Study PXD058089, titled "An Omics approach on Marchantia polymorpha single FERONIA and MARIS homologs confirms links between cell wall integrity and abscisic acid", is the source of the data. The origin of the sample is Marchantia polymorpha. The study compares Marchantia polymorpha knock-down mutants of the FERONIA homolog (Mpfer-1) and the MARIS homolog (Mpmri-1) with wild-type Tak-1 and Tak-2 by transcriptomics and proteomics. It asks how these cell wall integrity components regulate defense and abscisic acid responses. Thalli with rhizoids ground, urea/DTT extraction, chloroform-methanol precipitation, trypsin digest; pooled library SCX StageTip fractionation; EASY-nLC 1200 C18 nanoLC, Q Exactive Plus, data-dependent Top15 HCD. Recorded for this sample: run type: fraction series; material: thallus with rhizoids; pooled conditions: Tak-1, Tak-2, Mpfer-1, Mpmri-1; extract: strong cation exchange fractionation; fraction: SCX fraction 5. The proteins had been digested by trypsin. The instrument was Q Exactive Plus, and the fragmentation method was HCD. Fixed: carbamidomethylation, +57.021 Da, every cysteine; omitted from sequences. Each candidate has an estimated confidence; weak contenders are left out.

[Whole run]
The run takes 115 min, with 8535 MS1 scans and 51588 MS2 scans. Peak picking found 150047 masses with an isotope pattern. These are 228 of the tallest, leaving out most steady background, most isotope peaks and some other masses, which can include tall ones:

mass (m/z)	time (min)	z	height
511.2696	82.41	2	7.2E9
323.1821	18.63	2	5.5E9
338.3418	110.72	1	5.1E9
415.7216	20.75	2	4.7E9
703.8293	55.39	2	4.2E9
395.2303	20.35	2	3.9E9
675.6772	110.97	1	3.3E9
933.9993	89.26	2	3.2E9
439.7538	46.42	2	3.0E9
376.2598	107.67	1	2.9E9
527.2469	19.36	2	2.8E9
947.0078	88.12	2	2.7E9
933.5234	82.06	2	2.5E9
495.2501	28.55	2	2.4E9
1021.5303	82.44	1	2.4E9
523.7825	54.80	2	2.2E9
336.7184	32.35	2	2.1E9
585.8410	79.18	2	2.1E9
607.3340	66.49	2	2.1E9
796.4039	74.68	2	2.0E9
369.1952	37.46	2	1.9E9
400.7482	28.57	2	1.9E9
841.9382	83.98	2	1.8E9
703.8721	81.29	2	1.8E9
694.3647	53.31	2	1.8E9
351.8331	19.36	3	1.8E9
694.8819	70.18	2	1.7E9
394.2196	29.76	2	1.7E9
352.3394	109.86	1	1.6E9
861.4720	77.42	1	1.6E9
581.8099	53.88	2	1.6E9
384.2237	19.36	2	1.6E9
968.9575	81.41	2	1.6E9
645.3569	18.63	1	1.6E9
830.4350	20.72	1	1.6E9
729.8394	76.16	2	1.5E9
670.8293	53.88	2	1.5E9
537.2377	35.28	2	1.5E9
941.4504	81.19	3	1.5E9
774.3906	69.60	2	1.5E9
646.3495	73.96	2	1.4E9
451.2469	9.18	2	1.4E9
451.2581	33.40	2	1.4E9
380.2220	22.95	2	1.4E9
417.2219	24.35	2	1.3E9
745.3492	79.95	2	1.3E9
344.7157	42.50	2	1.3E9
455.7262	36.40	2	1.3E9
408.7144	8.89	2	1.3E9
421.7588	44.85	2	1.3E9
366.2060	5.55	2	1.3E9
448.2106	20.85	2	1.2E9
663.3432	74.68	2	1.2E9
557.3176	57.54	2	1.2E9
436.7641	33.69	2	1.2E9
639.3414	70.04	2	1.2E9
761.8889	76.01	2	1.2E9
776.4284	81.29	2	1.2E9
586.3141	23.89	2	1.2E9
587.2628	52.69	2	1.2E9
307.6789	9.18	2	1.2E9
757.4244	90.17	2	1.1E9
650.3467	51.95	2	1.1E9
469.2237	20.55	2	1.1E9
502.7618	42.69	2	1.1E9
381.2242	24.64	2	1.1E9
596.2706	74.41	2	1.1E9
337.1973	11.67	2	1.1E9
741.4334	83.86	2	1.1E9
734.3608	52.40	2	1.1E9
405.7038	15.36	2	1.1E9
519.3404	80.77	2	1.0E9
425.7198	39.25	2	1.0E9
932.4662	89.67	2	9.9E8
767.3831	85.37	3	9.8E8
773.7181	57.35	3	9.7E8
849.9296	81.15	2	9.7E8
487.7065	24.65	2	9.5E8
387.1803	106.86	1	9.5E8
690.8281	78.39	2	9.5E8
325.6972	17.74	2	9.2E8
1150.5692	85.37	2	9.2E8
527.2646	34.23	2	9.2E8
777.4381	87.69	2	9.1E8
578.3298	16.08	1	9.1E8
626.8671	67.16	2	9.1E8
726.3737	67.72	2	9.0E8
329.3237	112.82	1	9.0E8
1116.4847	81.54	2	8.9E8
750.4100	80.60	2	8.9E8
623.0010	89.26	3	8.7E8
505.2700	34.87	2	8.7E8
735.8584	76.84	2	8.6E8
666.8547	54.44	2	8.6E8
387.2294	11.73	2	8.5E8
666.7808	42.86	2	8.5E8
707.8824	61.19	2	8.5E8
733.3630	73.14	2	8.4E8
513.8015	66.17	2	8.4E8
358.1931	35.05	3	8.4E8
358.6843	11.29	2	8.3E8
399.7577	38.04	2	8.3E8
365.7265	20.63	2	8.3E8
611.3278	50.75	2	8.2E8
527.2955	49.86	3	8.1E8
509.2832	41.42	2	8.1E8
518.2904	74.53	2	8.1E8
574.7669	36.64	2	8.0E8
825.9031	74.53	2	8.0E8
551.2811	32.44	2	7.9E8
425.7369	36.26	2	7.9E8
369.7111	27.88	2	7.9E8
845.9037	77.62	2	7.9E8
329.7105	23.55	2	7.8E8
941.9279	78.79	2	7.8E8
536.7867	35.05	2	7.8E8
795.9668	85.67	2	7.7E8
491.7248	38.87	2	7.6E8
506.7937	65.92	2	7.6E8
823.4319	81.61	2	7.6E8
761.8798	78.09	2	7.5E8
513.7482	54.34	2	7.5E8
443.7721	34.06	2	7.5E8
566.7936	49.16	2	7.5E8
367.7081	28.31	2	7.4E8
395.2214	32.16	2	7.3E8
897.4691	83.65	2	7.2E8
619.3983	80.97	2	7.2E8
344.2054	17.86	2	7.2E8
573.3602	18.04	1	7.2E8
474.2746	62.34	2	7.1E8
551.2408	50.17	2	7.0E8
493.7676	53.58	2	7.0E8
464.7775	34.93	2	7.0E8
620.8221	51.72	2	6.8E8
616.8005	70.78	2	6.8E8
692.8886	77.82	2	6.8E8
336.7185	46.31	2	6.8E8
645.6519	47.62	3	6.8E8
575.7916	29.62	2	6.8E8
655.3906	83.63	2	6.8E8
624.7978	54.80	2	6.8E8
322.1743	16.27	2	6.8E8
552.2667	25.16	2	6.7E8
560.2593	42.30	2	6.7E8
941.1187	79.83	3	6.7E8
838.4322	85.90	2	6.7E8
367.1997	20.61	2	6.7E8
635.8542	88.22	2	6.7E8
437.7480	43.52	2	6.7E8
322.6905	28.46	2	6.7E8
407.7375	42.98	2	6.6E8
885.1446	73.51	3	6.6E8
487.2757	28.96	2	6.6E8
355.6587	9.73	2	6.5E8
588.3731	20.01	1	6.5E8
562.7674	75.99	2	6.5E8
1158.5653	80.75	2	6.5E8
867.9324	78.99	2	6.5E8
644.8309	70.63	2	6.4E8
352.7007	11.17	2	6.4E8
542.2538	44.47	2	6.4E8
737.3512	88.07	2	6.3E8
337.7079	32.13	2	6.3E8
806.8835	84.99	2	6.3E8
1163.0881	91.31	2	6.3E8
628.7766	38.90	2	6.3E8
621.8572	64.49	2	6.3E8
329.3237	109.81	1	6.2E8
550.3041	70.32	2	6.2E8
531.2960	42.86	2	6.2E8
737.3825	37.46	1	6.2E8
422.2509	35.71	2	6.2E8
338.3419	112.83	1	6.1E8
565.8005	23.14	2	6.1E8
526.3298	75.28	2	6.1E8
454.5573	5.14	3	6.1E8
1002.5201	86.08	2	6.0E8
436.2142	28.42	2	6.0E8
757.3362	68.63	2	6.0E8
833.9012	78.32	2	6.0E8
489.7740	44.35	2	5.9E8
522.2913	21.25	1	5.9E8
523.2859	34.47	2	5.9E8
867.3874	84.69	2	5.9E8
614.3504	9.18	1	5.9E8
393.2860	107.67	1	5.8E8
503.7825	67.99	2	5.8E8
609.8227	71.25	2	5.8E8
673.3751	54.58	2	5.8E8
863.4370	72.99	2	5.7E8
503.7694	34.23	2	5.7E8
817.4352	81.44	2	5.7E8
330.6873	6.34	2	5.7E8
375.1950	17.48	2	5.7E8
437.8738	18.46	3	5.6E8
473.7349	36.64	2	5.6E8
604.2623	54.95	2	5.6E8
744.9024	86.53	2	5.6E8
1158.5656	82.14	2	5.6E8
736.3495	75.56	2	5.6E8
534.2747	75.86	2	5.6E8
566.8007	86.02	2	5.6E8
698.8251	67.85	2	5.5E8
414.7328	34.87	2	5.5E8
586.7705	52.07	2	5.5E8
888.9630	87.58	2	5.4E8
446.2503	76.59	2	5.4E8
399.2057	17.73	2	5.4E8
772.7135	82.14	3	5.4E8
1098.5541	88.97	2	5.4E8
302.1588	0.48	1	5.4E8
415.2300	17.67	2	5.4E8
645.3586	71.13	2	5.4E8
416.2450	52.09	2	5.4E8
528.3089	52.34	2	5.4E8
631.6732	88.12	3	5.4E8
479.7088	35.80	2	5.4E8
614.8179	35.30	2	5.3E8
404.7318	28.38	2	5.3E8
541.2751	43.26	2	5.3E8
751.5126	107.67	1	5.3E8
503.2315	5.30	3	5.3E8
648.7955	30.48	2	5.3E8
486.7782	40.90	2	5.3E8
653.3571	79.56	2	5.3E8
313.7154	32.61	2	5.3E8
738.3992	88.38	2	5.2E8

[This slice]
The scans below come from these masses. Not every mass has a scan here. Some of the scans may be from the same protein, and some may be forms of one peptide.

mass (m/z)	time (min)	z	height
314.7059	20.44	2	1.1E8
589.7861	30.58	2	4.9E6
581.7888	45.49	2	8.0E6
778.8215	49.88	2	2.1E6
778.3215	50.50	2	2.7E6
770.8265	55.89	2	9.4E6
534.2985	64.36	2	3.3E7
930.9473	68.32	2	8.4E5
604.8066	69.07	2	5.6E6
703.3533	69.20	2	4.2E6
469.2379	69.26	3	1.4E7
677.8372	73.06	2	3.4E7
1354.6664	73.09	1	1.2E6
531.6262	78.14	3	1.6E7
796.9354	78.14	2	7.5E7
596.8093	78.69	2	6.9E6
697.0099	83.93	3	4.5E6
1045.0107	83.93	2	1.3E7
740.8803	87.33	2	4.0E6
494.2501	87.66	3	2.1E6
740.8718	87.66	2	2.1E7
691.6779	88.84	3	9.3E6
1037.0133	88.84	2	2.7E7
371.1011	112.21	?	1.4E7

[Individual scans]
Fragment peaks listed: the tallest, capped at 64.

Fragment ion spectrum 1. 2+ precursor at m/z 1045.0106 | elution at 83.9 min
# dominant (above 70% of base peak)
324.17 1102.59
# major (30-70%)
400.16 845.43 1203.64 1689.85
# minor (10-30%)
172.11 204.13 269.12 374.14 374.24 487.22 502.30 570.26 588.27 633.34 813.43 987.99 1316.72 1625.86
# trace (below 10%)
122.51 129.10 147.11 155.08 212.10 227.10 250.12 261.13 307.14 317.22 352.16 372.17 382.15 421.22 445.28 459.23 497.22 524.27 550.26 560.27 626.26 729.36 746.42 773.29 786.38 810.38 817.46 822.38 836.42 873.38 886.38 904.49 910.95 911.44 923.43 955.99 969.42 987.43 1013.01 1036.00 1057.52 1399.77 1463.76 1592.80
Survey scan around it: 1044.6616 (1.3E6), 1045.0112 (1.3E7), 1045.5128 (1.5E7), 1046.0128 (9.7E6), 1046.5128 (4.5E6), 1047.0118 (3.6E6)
Sequence: GGPGMPEM(ox)LTPTSAIMGAGLGK (0.99)
Protein: dihydroxy-acid dehydratase (AXG93_2482s1050, A0A176VD05)
Peaks accounted for:
m/z 147.11: y(1)
m/z 204.13: y(2)
m/z 317.22: y(3)
m/z 374.24: y(4)
m/z 445.28: y(5)
m/z 502.30: y(6)
m/z 633.34: y(7)
m/z 746.42: y(8)
m/z 817.46: y(9)
m/z 904.49: y(10)
m/z 1102.59: y(12)
m/z 1203.64: y(13)
m/z 1316.72: y(14)
m/z 1463.76: y(15)
m/z 1592.80: y(16)
m/z 1689.85: y(17)
m/z 845.43: y(17)^2+
m/z 910.95: y(18)^2+
m/z 987.99: y(20)^2+
m/z 212.10: b(3)
m/z 269.12: b(4)
m/z 400.16: b(5)
m/z 497.22: b(6)
m/z 626.26: b(7)
m/z 773.29: b(8)
m/z 886.38: b(9)
m/z 987.43: b(10)
m/z 129.10: y(1)-18
m/z 1399.77: y(15)-64
m/z 1625.86: y(17)-64
m/z 813.43: y(17)-64^2+
m/z 836.42: y(17)-18^2+
m/z 955.99: y(20)-64^2+
m/z 382.15: b(5)-18
m/z 822.38: b(9)-64
m/z 923.43: b(10)-64
m/z 969.42: b(10)-18
m/z 372.17: a(5)
m/z 1013.01: parent-64^2+
m/z 1036.00: parent-18^2+
m/z 155.08: int. GP
m/z 227.10: int. PE
m/z 261.13: int. M(ox)L
m/z 374.14: int. PEM(ox)
m/z 459.23: int. M(ox)LTP
m/z 487.22: int. PEM(ox)L
m/z 588.27: int. PEM(ox)LT

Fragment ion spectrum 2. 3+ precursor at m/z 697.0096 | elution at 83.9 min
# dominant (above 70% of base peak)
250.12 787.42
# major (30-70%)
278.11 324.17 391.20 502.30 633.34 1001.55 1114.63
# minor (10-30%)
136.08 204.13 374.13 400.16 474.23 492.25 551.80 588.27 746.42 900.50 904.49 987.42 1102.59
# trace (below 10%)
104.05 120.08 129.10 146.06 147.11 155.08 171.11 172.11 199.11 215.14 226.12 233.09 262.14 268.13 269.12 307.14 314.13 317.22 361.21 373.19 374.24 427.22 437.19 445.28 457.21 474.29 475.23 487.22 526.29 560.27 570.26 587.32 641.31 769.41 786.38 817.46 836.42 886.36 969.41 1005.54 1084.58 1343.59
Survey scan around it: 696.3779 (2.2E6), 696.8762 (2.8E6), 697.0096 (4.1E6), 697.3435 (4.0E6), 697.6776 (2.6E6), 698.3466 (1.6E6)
The same neutral mass as scan 1, at another charge and at about the same time. The peaks in common include scan 1's y(4), y(5), y(6), y(7), y(8), y(9), y(10) and y(12).
Sequence: GGPGMPEM(ox)LTPTSAIMGAGLGK (0.98)
Protein: dihydroxy-acid dehydratase (AXG93_2482s1050, A0A176VD05)
Peaks accounted for:
m/z 147.11: y(1)
m/z 204.13: y(2)
m/z 317.22: y(3)
m/z 374.24: y(4)
m/z 445.28: y(5)
m/z 502.30: y(6)
m/z 633.34: y(7)
m/z 746.42: y(8)
m/z 817.46: y(9)
m/z 904.49: y(10)
m/z 1005.54: y(11)
m/z 1102.59: y(12)
m/z 551.80: y(12)^2+
m/z 269.12: b(4)
m/z 400.16: b(5)
m/z 1343.59: b(14)
m/z 129.10: y(1)-18
m/z 1084.58: y(12)-18
m/z 836.42: y(17)-18^2+
m/z 969.41: b(10)-18
m/z 373.19: int. AIMG
m/z 487.22: int. PEM(ox)L
m/z 588.27: int. PEM(ox)LT
m/z 104.05: imm(M)

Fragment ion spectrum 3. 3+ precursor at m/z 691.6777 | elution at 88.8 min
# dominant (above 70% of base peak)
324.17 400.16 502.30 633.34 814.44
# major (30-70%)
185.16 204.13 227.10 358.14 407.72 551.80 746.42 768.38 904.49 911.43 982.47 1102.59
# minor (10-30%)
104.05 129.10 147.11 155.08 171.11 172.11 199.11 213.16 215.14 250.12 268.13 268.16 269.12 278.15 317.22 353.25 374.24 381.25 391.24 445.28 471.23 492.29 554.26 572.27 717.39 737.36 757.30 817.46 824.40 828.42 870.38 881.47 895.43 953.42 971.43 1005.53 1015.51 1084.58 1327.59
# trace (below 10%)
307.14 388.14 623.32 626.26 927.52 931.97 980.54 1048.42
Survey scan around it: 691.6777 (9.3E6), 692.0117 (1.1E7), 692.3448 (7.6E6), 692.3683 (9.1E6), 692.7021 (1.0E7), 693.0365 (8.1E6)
Relative to scan 1, the neutral mass is about 16.00 Da lighter. Recurring here: scan 1's y(4), y(5), y(6), y(7), y(8), y(9), y(10) and y(12). Shifted by that mass: that scan's b(8) to 757.30, b(9) to 870.38, b(10) to 971.43.
Sequence: GGPGMPEMLTPTSAIMGAGLGK (0.99)
Protein: dihydroxy-acid dehydratase (AXG93_2482s1050, A0A176VD05)
Peaks accounted for:
m/z 147.11: y(1)
m/z 204.13: y(2)
m/z 317.22: y(3)
m/z 374.24: y(4)
m/z 445.28: y(5)
m/z 502.30: y(6)
m/z 633.34: y(7)
m/z 746.42: y(8)
m/z 817.46: y(9)
m/z 904.49: y(10)
m/z 1005.53: y(11)
m/z 1102.59: y(12)
m/z 551.80: y(12)^2+
m/z 269.12: b(4)
m/z 400.16: b(5)
m/z 626.26: b(7)
m/z 757.30: b(8)
m/z 870.38: b(9)
m/z 971.43: b(10)
m/z 1327.59: b(14)
m/z 129.10: y(1)-18
m/z 1084.58: y(12)-18
m/z 828.42: y(17)-18^2+
m/z 953.42: b(10)-18
m/z 155.08: int. GP
m/z 171.11: int. GL
m/z 199.11: int. TP
m/z 215.14: int. LT
m/z 227.10: int. PE
m/z 358.14: int. MPE
m/z 471.23: int. PEML
m/z 572.27: int. PEMLT
m/z 104.05: imm(M)

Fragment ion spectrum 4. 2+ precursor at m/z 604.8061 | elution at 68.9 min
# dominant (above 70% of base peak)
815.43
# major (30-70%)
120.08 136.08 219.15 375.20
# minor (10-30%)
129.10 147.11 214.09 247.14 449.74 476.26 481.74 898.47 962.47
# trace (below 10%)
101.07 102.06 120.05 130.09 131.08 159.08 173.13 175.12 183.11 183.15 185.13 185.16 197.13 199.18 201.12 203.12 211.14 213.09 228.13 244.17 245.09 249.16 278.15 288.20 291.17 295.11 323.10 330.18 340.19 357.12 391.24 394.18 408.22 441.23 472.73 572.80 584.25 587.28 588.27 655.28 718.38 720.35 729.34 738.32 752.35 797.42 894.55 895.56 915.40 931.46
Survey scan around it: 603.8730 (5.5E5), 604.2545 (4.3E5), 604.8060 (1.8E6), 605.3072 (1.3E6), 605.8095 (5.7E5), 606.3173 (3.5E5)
Sequence: VFM(ox)PLETPMK (0.99)
Protein: dihydroxy-acid dehydratase (AXG93_2482s1050, A0A176VD05)
Peaks accounted for:
m/z 147.11: y(1)
m/z 278.15: y(2)
m/z 375.20: y(3)
m/z 476.26: y(4)
m/z 718.38: y(6)
m/z 815.43: y(7)
m/z 408.22: y(7)^2+
m/z 962.47: y(8)
m/z 481.74: y(8)^2+
m/z 247.14: b(2)
m/z 394.18: b(3)
m/z 931.46: b(8)
m/z 129.10: y(1)-18
m/z 130.09: y(1)-17
m/z 587.28: y(5)-18
m/z 588.27: y(5)-17
m/z 797.42: y(7)-18
m/z 898.47: y(8)-64
m/z 449.74: y(8)-64^2+
m/z 472.73: y(8)-18^2+
m/z 330.18: b(3)-64
m/z 219.15: a(2)
m/z 572.80: parent-64^2+
m/z 183.15: int. PL-28
m/z 211.14: int. PL
m/z 245.09: int. M(ox)P
m/z 295.11: int. FM(ox)
m/z 340.19: int. PLE
m/z 441.23: int. PLET
m/z 102.06: imm(E)
m/z 120.08: imm(F)

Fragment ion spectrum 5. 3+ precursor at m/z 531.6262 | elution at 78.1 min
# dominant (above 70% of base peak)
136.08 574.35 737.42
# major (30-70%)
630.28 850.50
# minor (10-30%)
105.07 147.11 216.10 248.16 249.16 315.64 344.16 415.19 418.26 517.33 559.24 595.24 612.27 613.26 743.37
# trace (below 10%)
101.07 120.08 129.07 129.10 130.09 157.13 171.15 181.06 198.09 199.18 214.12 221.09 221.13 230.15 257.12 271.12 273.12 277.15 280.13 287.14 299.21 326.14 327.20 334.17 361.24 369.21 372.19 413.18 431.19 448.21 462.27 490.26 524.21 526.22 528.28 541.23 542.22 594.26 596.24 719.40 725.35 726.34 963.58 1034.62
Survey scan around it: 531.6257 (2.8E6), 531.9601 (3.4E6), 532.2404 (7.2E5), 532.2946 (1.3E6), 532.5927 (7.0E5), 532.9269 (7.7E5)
Sequence: SQGASQAILYGVGLTK (0.99)
Protein: dihydroxy-acid dehydratase (AXG93_2482s1050, A0A176VD05)
Peaks accounted for:
m/z 147.11: y(1)
m/z 248.16: y(2)
m/z 361.24: y(3)
m/z 418.26: y(4)
m/z 517.33: y(5)
m/z 574.35: y(6)
m/z 737.42: y(7)
m/z 369.21: y(7)^2+
m/z 850.50: y(8)
m/z 963.58: y(9)
m/z 1034.62: y(10)
m/z 216.10: b(2)
m/z 273.12: b(3)
m/z 344.16: b(4)
m/z 431.19: b(5)
m/z 559.24: b(6)
m/z 630.28: b(7)
m/z 743.37: b(8)
m/z 129.10: y(1)-18
m/z 130.09: y(1)-17
m/z 230.15: y(2)-18
m/z 719.40: y(7)-18
m/z 198.09: b(2)-18
m/z 326.14: b(4)-18
m/z 413.18: b(5)-18
m/z 541.23: b(6)-18
m/z 542.22: b(6)-17
m/z 612.27: b(7)-18
m/z 725.35: b(8)-18
m/z 726.34: b(8)-17
m/z 129.07: int. GA
m/z 214.12: int. GVG
m/z 221.09: int. YG
m/z 249.16: int. LY-28
m/z 257.12: int. QGA
m/z 277.15: int. LY
m/z 287.14: int. ASQ
m/z 327.20: int. GVGL
m/z 334.17: int. LYG
m/z 101.07: imm(Q)
m/z 136.08: imm(Y)

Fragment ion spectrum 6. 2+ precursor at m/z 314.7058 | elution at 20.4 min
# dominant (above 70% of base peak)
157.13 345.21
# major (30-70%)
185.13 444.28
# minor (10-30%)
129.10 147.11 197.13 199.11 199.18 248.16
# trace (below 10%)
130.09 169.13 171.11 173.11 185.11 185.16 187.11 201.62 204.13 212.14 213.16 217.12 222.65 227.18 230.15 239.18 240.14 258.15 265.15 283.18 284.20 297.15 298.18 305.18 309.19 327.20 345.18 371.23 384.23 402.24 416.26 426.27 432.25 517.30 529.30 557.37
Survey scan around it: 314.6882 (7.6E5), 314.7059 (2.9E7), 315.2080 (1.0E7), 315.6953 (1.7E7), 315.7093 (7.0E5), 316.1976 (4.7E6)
Sequence: no reliable match

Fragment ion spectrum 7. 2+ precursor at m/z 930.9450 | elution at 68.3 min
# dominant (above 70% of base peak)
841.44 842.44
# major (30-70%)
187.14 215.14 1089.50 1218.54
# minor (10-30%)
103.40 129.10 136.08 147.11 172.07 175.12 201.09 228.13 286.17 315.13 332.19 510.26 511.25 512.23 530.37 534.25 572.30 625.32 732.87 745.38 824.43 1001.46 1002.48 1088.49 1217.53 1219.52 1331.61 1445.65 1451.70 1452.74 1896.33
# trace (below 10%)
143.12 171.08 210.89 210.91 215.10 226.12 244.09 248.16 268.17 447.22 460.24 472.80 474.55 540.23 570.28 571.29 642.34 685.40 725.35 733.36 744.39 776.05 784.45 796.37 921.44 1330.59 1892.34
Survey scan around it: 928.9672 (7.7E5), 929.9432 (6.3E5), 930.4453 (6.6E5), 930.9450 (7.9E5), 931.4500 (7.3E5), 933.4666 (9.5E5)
Sequence: TLAENLESCPPLSDGQK at M+2 (0.80); else TLAEN(deam)LESCPPLSDGQK at M+1 (0.15)
The extra dalton could be deamidation or an isotope peak.
Protein: dihydroxy-acid dehydratase (AXG93_2482s1050, A0A176VD05)
Fragments explained for the leading candidate:
m/z 147.11: y(1)
m/z 332.19: y(3)
m/z 447.22: y(4)
m/z 534.25: y(5)
m/z 744.39: y(7)
m/z 841.44: y(8)
m/z 1001.46: y(9)
m/z 1088.49: y(10)
m/z 1217.53: y(11)
m/z 215.14: b(2)
m/z 286.17: b(3)
m/z 642.34: b(6)
m/z 129.10: y(1)-18
m/z 824.43: y(8)-17
m/z 268.17: b(3)-18
m/z 511.25: b(5)-18
m/z 512.23: b(5)-17
m/z 625.32: b(6)-17
m/z 187.14: a(2)
m/z 921.44: parent-17^2+
m/z 315.13: int. AEN
m/z 745.38: y(7) isotope
m/z 842.44: y(8) isotope
m/z 1089.50: y(10) isotope
m/z 1218.54: y(11) isotope

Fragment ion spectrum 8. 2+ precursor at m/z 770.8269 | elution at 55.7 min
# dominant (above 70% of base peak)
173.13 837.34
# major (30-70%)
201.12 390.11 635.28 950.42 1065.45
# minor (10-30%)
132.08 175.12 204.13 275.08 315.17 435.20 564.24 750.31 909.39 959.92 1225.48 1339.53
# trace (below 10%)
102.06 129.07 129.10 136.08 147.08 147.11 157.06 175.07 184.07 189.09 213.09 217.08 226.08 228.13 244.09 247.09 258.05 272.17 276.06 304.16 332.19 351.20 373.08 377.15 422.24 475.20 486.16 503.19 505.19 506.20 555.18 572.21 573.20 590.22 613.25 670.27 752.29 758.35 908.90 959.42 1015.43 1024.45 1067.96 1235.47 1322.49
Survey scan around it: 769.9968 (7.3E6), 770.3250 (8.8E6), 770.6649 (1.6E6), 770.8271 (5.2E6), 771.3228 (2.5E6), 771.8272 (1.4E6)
Sequence: SINCDISDAEMER at M+1 (0.99)
Protein: dihydroxy-acid dehydratase (AXG93_2482s1050, A0A176VD05)
Peaks accounted for:
m/z 175.12: y(1)
m/z 304.16: y(2)
m/z 435.20: y(3)
m/z 564.24: y(4)
m/z 635.28: y(5)
m/z 750.31: y(6)
m/z 837.34: y(7)
m/z 950.42: y(8)
m/z 1065.45: y(9)
m/z 1225.48: y(10)
m/z 613.25: y(10)^2+
m/z 1339.53: y(11)
m/z 670.27: y(11)^2+
m/z 201.12: b(2)
m/z 315.17: b(3)
m/z 475.20: b(4)
m/z 590.22: b(5)
m/z 1322.49: y(11)-17
m/z 572.21: b(5)-18
m/z 573.20: b(5)-17
m/z 173.13: a(2)
m/z 228.13: int. IN
m/z 247.09: int. NC-28
m/z 275.08: int. NC
m/z 276.06: int. CD
m/z 390.11: int. NCD
m/z 503.19: int. INCD
m/z 102.06: imm(E)

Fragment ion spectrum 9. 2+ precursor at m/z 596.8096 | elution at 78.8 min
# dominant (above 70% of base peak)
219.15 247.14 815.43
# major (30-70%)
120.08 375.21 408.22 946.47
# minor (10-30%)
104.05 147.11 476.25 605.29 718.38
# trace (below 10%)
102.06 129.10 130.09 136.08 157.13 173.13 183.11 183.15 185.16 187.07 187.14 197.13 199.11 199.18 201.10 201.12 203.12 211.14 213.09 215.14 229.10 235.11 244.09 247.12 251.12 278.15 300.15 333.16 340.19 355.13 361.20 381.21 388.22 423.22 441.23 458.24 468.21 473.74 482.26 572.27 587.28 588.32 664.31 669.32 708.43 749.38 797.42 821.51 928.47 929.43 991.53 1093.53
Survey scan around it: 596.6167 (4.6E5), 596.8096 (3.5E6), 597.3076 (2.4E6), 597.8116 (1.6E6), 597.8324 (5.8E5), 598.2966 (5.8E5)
Relative to scan 4, the neutral mass is about 15.99 Da lighter. Recurring here: scan 4's b(2), y(1), y(2), y(3), y(4), y(6), y(7) and y(7)^2+. Shifted by that mass, divided by the ion's charge: scan 4's y(8) to 946.47, y(8)^2+ to 473.74.
Sequence: VFMPLETPMK (0.99)
Protein: dihydroxy-acid dehydratase (AXG93_2482s1050, A0A176VD05)
Peaks accounted for:
m/z 147.11: y(1)
m/z 278.15: y(2)
m/z 375.21: y(3)
m/z 476.25: y(4)
m/z 605.29: y(5)
m/z 718.38: y(6)
m/z 815.43: y(7)
m/z 408.22: y(7)^2+
m/z 946.47: y(8)
m/z 473.74: y(8)^2+
m/z 247.14: b(2)
m/z 588.32: b(5)
m/z 129.10: y(1)-18
m/z 130.09: y(1)-17
m/z 458.24: y(4)-18
m/z 587.28: y(5)-18
m/z 797.42: y(7)-18
m/z 928.47: y(8)-18
m/z 219.15: a(2)
m/z 183.15: int. PL-28
m/z 199.11: int. TP
m/z 201.10: int. MP-28
m/z 211.14: int. PL
m/z 229.10: int. MP
m/z 340.19: int. PLE
m/z 441.23: int. PLET
m/z 669.32: int. PLETPM
m/z 102.06: imm(E)
m/z 104.05: imm(M)
m/z 120.08: imm(F)

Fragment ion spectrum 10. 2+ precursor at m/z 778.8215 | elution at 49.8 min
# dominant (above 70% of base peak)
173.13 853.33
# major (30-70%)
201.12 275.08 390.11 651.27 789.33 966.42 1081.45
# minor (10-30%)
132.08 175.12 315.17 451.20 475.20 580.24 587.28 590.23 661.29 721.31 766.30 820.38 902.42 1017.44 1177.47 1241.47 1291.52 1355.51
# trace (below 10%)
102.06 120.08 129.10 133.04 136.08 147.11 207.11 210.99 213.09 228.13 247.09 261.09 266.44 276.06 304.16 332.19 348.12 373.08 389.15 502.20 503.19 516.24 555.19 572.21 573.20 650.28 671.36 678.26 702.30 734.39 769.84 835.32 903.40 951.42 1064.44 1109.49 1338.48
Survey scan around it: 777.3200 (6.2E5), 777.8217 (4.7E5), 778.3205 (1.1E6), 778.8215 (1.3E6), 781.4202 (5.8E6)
Sequence: SINCDISDAEM(ox)ER at M+1 (0.99)
Protein: dihydroxy-acid dehydratase (AXG93_2482s1050, A0A176VD05)
Peaks accounted for:
m/z 175.12: y(1)
m/z 304.16: y(2)
m/z 451.20: y(3)
m/z 580.24: y(4)
m/z 651.27: y(5)
m/z 766.30: y(6)
m/z 853.33: y(7)
m/z 966.42: y(8)
m/z 1081.45: y(9)
m/z 1241.47: y(10)
m/z 1355.51: y(11)
m/z 678.26: y(11)^2+
m/z 201.12: b(2)
m/z 315.17: b(3)
m/z 475.20: b(4)
m/z 590.23: b(5)
m/z 516.24: y(4)-64
m/z 587.28: y(5)-64
m/z 702.30: y(6)-64
m/z 789.33: y(7)-64
m/z 835.32: y(7)-18
m/z 902.42: y(8)-64
m/z 1017.44: y(9)-64
m/z 1177.47: y(10)-64
m/z 1291.52: y(11)-64
m/z 1338.48: y(11)-17
m/z 572.21: b(5)-18
m/z 573.20: b(5)-17
m/z 173.13: a(2)
m/z 228.13: int. IN
m/z 247.09: int. NC-28
m/z 275.08: int. NC
m/z 276.06: int. CD
m/z 389.15: int. CDI
m/z 390.11: int. NCD
m/z 503.19: int. INCD
m/z 102.06: imm(E)
m/z 133.04: imm(C(cam))

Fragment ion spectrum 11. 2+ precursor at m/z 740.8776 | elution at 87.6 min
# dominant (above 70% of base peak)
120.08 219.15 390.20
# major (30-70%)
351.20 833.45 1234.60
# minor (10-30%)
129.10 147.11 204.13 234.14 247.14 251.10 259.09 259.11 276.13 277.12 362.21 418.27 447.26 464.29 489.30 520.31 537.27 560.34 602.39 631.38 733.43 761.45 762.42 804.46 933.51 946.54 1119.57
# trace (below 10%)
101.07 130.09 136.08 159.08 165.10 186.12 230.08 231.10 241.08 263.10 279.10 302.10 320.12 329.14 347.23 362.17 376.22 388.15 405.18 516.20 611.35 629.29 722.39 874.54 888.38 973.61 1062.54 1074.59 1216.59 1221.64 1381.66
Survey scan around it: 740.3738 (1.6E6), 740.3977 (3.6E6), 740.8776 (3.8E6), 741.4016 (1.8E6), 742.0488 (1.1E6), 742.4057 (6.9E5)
Sequence: VFDGEEAMLAALSK (0.90)
Protein: dihydroxy-acid dehydratase (AXG93_2482s1050, A0A176VD05)
Peaks accounted for:
m/z 147.11: y(1)
m/z 234.14: y(2)
m/z 347.23: y(3)
m/z 418.27: y(4)
m/z 489.30: y(5)
m/z 602.39: y(6)
m/z 733.43: y(7)
m/z 804.46: y(8)
m/z 933.51: y(9)
m/z 1062.54: y(10)
m/z 1119.57: y(11)
m/z 1234.60: y(12)
m/z 1381.66: y(13)
m/z 247.14: b(2)
m/z 362.17: b(3)
m/z 129.10: y(1)-18
m/z 130.09: y(1)-17
m/z 1216.59: y(12)-18
m/z 219.15: a(2)
m/z 231.10: int. EE-28
m/z 241.08: int. EE-18
m/z 259.09: int. EE
m/z 263.10: int. FD
m/z 302.10: int. DGE
m/z 320.12: int. FDG
m/z 120.08: imm(F)

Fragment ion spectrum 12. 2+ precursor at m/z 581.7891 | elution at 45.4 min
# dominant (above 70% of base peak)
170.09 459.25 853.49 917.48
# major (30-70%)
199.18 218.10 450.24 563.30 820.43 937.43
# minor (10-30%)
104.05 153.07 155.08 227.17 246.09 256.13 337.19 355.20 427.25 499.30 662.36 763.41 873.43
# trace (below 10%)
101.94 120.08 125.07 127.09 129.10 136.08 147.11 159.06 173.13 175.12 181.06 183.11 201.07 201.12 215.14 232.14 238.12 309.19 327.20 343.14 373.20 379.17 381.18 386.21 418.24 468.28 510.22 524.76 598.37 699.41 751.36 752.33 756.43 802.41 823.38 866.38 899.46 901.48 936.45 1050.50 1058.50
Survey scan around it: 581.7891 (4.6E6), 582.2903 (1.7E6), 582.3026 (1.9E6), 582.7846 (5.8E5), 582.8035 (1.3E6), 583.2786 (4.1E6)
Sequence: NMPGTVIAM(ox)GR (0.99)
Protein: dihydroxy-acid dehydratase (AXG93_2482s1050, A0A176VD05)
Peaks accounted for:
m/z 175.12: y(1)
m/z 232.14: y(2)
m/z 379.17: y(3)
m/z 563.30: y(5)
m/z 662.36: y(6)
m/z 763.41: y(7)
m/z 820.43: y(8)
m/z 917.48: y(9)
m/z 459.25: y(9)^2+
m/z 524.76: y(10)^2+
m/z 246.09: b(2)
m/z 343.14: b(3)
m/z 386.21: y(4)-64
m/z 499.30: y(5)-64
m/z 598.37: y(6)-64
m/z 699.41: y(7)-64
m/z 373.20: y(7)-18^2+
m/z 756.43: y(8)-64
m/z 853.49: y(9)-64
m/z 427.25: y(9)-64^2+
m/z 450.24: y(9)-18^2+
m/z 218.10: a(2)
m/z 127.09: int. PG-28
m/z 155.08: int. PG
m/z 173.13: int. TV-28
m/z 183.11: int. TV-18
m/z 201.12: int. TV
m/z 238.12: int. PGT-18
m/z 256.13: int. PGT
m/z 355.20: int. PGTV
m/z 468.28: int. PGTVI
m/z 104.05: imm(M)

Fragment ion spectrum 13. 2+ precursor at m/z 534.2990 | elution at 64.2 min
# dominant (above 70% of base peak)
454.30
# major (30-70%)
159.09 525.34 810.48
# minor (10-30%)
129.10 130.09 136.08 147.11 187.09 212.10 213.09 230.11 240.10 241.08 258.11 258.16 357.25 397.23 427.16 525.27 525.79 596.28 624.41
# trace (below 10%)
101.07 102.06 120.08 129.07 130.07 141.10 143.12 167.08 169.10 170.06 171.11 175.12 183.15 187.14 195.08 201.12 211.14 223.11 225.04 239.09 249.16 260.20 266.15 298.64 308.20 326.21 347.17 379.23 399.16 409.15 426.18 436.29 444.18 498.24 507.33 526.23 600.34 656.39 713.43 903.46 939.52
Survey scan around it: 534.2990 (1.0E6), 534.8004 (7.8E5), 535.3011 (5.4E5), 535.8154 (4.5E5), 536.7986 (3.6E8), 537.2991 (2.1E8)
Sequence: QEWVAPPLK (0.99)
Protein: dihydroxy-acid dehydratase (AXG93_2482s1050, A0A176VD05)
Peaks accounted for:
m/z 147.11: y(1)
m/z 260.20: y(2)
m/z 357.25: y(3)
m/z 454.30: y(4)
m/z 525.34: y(5)
m/z 624.41: y(6)
m/z 810.48: y(7)
m/z 939.52: y(8)
m/z 258.11: b(2)
m/z 444.18: b(3)
m/z 129.10: y(1)-18
m/z 130.09: y(1)-17
m/z 436.29: y(4)-18
m/z 397.23: y(7)-17^2+
m/z 240.10: b(2)-18
m/z 241.08: b(2)-17
m/z 426.18: b(3)-18
m/z 427.16: b(3)-17
m/z 526.23: b(4)-17
m/z 596.28: b(5)-18
m/z 101.07: a(1)
m/z 230.11: a(2)
m/z 141.10: int. AP-28
m/z 143.12: int. VA-28
m/z 169.10: int. AP
m/z 171.11: int. VA
m/z 183.15: int. PL-28
m/z 211.14: int. PL
m/z 266.15: int. APP
m/z 308.20: int. PPL
m/z 379.23: int. APPL
m/z 102.06: imm(E)
m/z 159.09: imm(W)

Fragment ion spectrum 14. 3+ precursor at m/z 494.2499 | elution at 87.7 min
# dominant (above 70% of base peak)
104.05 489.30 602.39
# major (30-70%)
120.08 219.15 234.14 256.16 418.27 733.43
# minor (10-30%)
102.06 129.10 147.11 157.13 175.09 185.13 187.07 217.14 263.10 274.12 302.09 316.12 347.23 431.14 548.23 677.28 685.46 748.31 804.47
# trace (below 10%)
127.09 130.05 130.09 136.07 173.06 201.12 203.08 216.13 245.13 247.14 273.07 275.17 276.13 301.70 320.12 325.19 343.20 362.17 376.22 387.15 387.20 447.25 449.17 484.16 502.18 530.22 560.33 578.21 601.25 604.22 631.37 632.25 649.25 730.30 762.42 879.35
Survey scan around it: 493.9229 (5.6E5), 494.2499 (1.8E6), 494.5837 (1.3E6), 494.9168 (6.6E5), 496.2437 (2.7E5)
Same neutral mass as scan 11, at another charge and at about the same time. The peaks in common include that scan's y(1), y(2), y(3), y(4), y(5), y(6), y(7) and y(8).
Sequence: VFDGEEAMLAALSK (0.99)
Protein: dihydroxy-acid dehydratase (AXG93_2482s1050, A0A176VD05)
Peaks accounted for:
m/z 147.11: y(1)
m/z 234.14: y(2)
m/z 347.23: y(3)
m/z 418.27: y(4)
m/z 489.30: y(5)
m/z 602.39: y(6)
m/z 301.70: y(6)^2+
m/z 733.43: y(7)
m/z 804.47: y(8)
m/z 247.14: b(2)
m/z 362.17: b(3)
m/z 548.23: b(5)
m/z 677.28: b(6)
m/z 748.31: b(7)
m/z 879.35: b(8)
m/z 129.10: y(1)-18
m/z 130.09: y(1)-17
m/z 216.13: y(2)-18
m/z 201.12: y(4)-17^2+
m/z 530.22: b(5)-18
m/z 730.30: b(7)-18
m/z 219.15: a(2)
m/z 157.13: int. LA-28
m/z 173.06: int. DG
m/z 175.09: int. AM-28
m/z 185.13: int. LA
m/z 187.07: int. GE
m/z 203.08: int. AM
m/z 217.14: int. ML-28
m/z 245.13: int. ML
m/z 256.16: int. LAA
m/z 263.10: int. FD
m/z 320.12: int. FDG
m/z 343.20: int. AALS
m/z 387.15: int. GEEA
m/z 387.20: int. AMLA
m/z 431.14: int. DGEE
m/z 449.17: int. FDGE
m/z 102.06: imm(E)
m/z 104.05: imm(M)
m/z 120.08: imm(F)

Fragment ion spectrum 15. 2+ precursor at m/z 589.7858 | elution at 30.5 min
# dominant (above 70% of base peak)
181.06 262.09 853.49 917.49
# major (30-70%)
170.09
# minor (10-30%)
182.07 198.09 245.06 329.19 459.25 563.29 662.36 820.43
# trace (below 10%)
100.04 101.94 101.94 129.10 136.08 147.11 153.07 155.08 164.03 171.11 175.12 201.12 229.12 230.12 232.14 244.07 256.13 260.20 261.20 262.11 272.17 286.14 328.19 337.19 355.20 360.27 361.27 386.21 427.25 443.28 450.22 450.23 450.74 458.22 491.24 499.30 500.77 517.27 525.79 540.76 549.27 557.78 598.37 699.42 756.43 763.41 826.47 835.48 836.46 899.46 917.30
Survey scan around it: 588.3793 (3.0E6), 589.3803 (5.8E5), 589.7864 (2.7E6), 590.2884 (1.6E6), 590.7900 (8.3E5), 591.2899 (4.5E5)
Against scan 12, this peptide measures about 15.99 Da heavier. The peaks in common include scan 12's y(1), y(2), y(5), y(6), y(7), y(8), y(9) and y(9)^2+. Moved by the same mass: that scan's b(2) to 262.09.
Sequence: NM(ox)PGTVIAM(ox)GR (0.99)
Protein: dihydroxy-acid dehydratase (AXG93_2482s1050, A0A176VD05)
Peaks accounted for:
m/z 175.12: y(1)
m/z 232.14: y(2)
m/z 563.29: y(5)
m/z 662.36: y(6)
m/z 763.41: y(7)
m/z 820.43: y(8)
m/z 917.49: y(9)
m/z 459.25: y(9)^2+
m/z 262.09: b(2)
m/z 386.21: y(4)-64
m/z 499.30: y(5)-64
m/z 598.37: y(6)-64
m/z 699.42: y(7)-64
m/z 756.43: y(8)-64
m/z 853.49: y(9)-64
m/z 427.25: y(9)-64^2+
m/z 198.09: b(2)-64
m/z 244.07: b(2)-18
m/z 245.06: b(2)-17
m/z 557.78: parent-64^2+
m/z 256.13: int. PGT
m/z 355.20: int. PGTV

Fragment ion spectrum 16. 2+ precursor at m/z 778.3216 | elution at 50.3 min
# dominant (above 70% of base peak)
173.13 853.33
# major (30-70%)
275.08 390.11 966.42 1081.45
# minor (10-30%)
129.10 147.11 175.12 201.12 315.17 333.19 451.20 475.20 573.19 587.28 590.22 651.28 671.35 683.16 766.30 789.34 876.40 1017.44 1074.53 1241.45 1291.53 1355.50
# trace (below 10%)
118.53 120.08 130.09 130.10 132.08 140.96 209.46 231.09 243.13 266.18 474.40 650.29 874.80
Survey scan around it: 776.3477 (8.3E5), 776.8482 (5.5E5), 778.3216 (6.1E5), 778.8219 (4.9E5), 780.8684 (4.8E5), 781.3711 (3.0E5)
Sequence: SINCDISDAEM(ox)ER (0.99)
Protein: dihydroxy-acid dehydratase (AXG93_2482s1050, A0A176VD05)
Peaks accounted for:
m/z 175.12: y(1)
m/z 451.20: y(3)
m/z 651.28: y(5)
m/z 766.30: y(6)
m/z 853.33: y(7)
m/z 966.42: y(8)
m/z 1081.45: y(9)
m/z 1241.45: y(10)
m/z 1355.50: y(11)
m/z 201.12: b(2)
m/z 315.17: b(3)
m/z 475.20: b(4)
m/z 590.22: b(5)
m/z 587.28: y(5)-64
m/z 789.34: y(7)-64
m/z 1017.44: y(9)-64
m/z 573.19: b(5)-17
m/z 173.13: a(2)
m/z 275.08: int. NC
m/z 390.11: int. NCD

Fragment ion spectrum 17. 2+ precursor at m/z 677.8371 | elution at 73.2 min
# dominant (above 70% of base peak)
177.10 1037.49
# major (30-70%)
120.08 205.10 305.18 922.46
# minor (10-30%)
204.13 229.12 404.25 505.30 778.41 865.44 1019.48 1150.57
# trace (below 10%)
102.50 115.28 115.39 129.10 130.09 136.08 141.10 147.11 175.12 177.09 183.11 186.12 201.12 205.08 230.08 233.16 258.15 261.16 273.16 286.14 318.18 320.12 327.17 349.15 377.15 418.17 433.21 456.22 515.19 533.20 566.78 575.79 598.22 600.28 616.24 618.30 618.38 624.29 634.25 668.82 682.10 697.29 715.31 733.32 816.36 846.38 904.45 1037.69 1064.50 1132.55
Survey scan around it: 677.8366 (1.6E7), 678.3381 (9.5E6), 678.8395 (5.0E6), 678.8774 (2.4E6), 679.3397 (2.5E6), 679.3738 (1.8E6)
Sequence: GFIDGSCLTVTGK (0.99)
Protein: dihydroxy-acid dehydratase (AXG93_2482s1050, A0A176VD05)
Peaks accounted for:
m/z 147.11: y(1)
m/z 204.13: y(2)
m/z 305.18: y(3)
m/z 404.25: y(4)
m/z 505.30: y(5)
m/z 618.38: y(6)
m/z 778.41: y(7)
m/z 865.44: y(8)
m/z 922.46: y(9)
m/z 1037.49: y(10)
m/z 1150.57: y(11)
m/z 575.79: y(11)^2+
m/z 205.10: b(2)
m/z 318.18: b(3)
m/z 433.21: b(4)
m/z 129.10: y(1)-18
m/z 130.09: y(1)-17
m/z 186.12: y(2)-18
m/z 904.45: y(9)-18
m/z 1019.48: y(10)-18
m/z 566.78: y(11)-18^2+
m/z 177.10: a(2)
m/z 183.11: int. TV-18
m/z 201.12: int. TV
m/z 229.12: int. ID
m/z 233.16: int. FI-28
m/z 258.15: int. VTG
m/z 261.16: int. FI
m/z 286.14: int. IDG
m/z 120.08: imm(F)

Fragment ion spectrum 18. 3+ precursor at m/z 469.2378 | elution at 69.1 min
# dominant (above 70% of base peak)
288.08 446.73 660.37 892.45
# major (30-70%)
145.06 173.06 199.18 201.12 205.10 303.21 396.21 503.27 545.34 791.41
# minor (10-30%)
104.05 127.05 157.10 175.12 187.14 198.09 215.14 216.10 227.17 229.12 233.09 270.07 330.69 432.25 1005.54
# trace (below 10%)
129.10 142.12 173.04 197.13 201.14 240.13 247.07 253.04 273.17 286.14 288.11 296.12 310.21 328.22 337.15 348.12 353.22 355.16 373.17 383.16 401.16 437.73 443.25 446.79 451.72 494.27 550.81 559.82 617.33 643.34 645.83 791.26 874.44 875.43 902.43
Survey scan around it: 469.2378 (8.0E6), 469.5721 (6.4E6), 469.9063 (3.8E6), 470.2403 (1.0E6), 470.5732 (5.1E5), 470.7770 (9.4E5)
Sequence: DGDLITMDIEKR (0.99)
Protein: dihydroxy-acid dehydratase (AXG93_2482s1050, A0A176VD05)
Peaks accounted for:
m/z 175.12: y(1)
m/z 303.21: y(2)
m/z 432.25: y(3)
m/z 545.34: y(4)
m/z 273.17: y(4)^2+
m/z 660.37: y(5)
m/z 330.69: y(5)^2+
m/z 791.41: y(6)
m/z 396.21: y(6)^2+
m/z 892.45: y(7)
m/z 446.73: y(7)^2+
m/z 1005.54: y(8)
m/z 503.27: y(8)^2+
m/z 559.82: y(9)^2+
m/z 617.33: y(10)^2+
m/z 645.83: y(11)^2+
m/z 173.06: b(2)
m/z 288.08: b(3)
m/z 401.16: b(4)
m/z 643.34: y(5)-17
m/z 874.44: y(7)-18
m/z 875.43: y(7)-17
m/z 437.73: y(7)-18^2+
m/z 494.27: y(8)-18^2+
m/z 550.81: y(9)-18^2+
m/z 270.07: b(3)-18
m/z 383.16: b(4)-18
m/z 145.06: a(2)
m/z 373.17: a(4)
m/z 187.14: int. IT-28
m/z 197.13: int. IT-18
m/z 199.18: int. LI-28
m/z 201.12: int. DL-28
m/z 205.10: int. TM-28
m/z 215.14: int. IT
m/z 227.17: int. LI
m/z 229.12: int. DL
m/z 233.09: int. TM
m/z 247.07: int. MD
m/z 286.14: int. GDL
m/z 310.21: int. LIT-18
m/z 328.22: int. LIT
m/z 348.12: int. TMD
m/z 443.25: int. DLIT
m/z 104.05: imm(M)

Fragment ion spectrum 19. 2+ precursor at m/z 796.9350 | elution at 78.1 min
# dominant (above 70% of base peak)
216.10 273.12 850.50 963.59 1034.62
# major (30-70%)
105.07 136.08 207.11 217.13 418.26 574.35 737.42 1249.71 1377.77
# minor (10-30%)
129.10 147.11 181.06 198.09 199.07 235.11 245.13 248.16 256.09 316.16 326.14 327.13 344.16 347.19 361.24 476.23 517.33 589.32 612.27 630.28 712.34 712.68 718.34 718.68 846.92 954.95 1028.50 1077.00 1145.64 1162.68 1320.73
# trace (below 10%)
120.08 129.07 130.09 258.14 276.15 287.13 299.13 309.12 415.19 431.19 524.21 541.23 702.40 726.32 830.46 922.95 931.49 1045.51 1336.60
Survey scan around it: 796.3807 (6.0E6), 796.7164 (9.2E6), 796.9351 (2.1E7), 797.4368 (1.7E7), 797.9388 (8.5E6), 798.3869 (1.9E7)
The same neutral mass as scan 5, in a different charge state and at about the same time. The peaks in common include that scan's y(3), y(4), y(5), y(6), y(7), y(8), y(9) and y(10).
Sequence: SQGASQAILYGVGLTK (0.99)
Protein: dihydroxy-acid dehydratase (AXG93_2482s1050, A0A176VD05)
Peaks accounted for:
m/z 147.11: y(1)
m/z 248.16: y(2)
m/z 361.24: y(3)
m/z 418.26: y(4)
m/z 517.33: y(5)
m/z 574.35: y(6)
m/z 737.42: y(7)
m/z 850.50: y(8)
m/z 963.59: y(9)
m/z 1034.62: y(10)
m/z 1162.68: y(11)
m/z 1249.71: y(12)
m/z 1377.77: y(14)
m/z 216.10: b(2)
m/z 273.12: b(3)
m/z 344.16: b(4)
m/z 431.19: b(5)
m/z 630.28: b(7)
m/z 129.10: y(1)-18
m/z 130.09: y(1)-17
m/z 198.09: b(2)-18
m/z 199.07: b(2)-17
m/z 256.09: b(3)-17
m/z 326.14: b(4)-18
m/z 327.13: b(4)-17
m/z 541.23: b(6)-18
m/z 612.27: b(7)-18
m/z 316.16: a(4)
m/z 129.07: int. GA
m/z 287.13: int. ASQ
m/z 136.08: imm(Y)

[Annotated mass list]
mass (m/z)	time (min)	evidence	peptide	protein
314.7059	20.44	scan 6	unknown	-
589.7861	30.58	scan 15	NM(ox)PGTVIAM(ox)GR	dihydroxy-acid dehydratase (A0A176VD05)
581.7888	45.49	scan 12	NMPGTVIAM(ox)GR	dihydroxy-acid dehydratase (A0A176VD05)
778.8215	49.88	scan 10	SINCDISDAEM(ox)ER at M+1	dihydroxy-acid dehydratase (A0A176VD05)
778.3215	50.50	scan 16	SINCDISDAEM(ox)ER	dihydroxy-acid dehydratase (A0A176VD05)
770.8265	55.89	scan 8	SINCDISDAEMER at M+1	dihydroxy-acid dehydratase (A0A176VD05)
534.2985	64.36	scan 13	QEWVAPPLK	dihydroxy-acid dehydratase (A0A176VD05)
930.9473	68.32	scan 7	TLAENLESCPPLSDGQK at M+2 (uncertain)	dihydroxy-acid dehydratase (A0A176VD05)
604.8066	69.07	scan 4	VFM(ox)PLETPMK	dihydroxy-acid dehydratase (A0A176VD05)
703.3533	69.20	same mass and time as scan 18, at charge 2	DGDLITMDIEKR	dihydroxy-acid dehydratase (A0A176VD05)
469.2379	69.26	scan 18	DGDLITMDIEKR	dihydroxy-acid dehydratase (A0A176VD05)
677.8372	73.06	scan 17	GFIDGSCLTVTGK	dihydroxy-acid dehydratase (A0A176VD05)
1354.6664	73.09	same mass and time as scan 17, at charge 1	GFIDGSCLTVTGK	dihydroxy-acid dehydratase (A0A176VD05)
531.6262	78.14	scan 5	SQGASQAILYGVGLTK	dihydroxy-acid dehydratase (A0A176VD05)
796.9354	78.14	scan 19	SQGASQAILYGVGLTK	dihydroxy-acid dehydratase (A0A176VD05)
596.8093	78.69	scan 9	VFMPLETPMK	dihydroxy-acid dehydratase (A0A176VD05)
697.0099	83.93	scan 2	GGPGMPEM(ox)LTPTSAIMGAGLGK	dihydroxy-acid dehydratase (A0A176VD05)
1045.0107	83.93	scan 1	GGPGMPEM(ox)LTPTSAIMGAGLGK	dihydroxy-acid dehydratase (A0A176VD05)
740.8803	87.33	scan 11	VFDGEEAMLAALSK	dihydroxy-acid dehydratase (A0A176VD05)
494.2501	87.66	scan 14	VFDGEEAMLAALSK	dihydroxy-acid dehydratase (A0A176VD05)
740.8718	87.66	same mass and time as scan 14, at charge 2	VFDGEEAMLAALSK	dihydroxy-acid dehydratase (A0A176VD05)
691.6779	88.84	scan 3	GGPGMPEMLTPTSAIMGAGLGK	dihydroxy-acid dehydratase (A0A176VD05)
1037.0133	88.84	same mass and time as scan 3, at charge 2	GGPGMPEMLTPTSAIMGAGLGK	dihydroxy-acid dehydratase (A0A176VD05)
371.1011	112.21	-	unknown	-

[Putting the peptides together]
- Scans 1, 2, 3, 4, 5, 7, 8, 9, 10, 11, 12, 13, 14, 15, 16, 17, 18 and 19: 10 peptides of dihydroxy-acid dehydratase (AXG93_2482s1050, A0A176VD05). These scans cover residues 206-221, 317-327, 526-565, 600-613, 632-653, 690-714 and 717-725 of its 749 residues.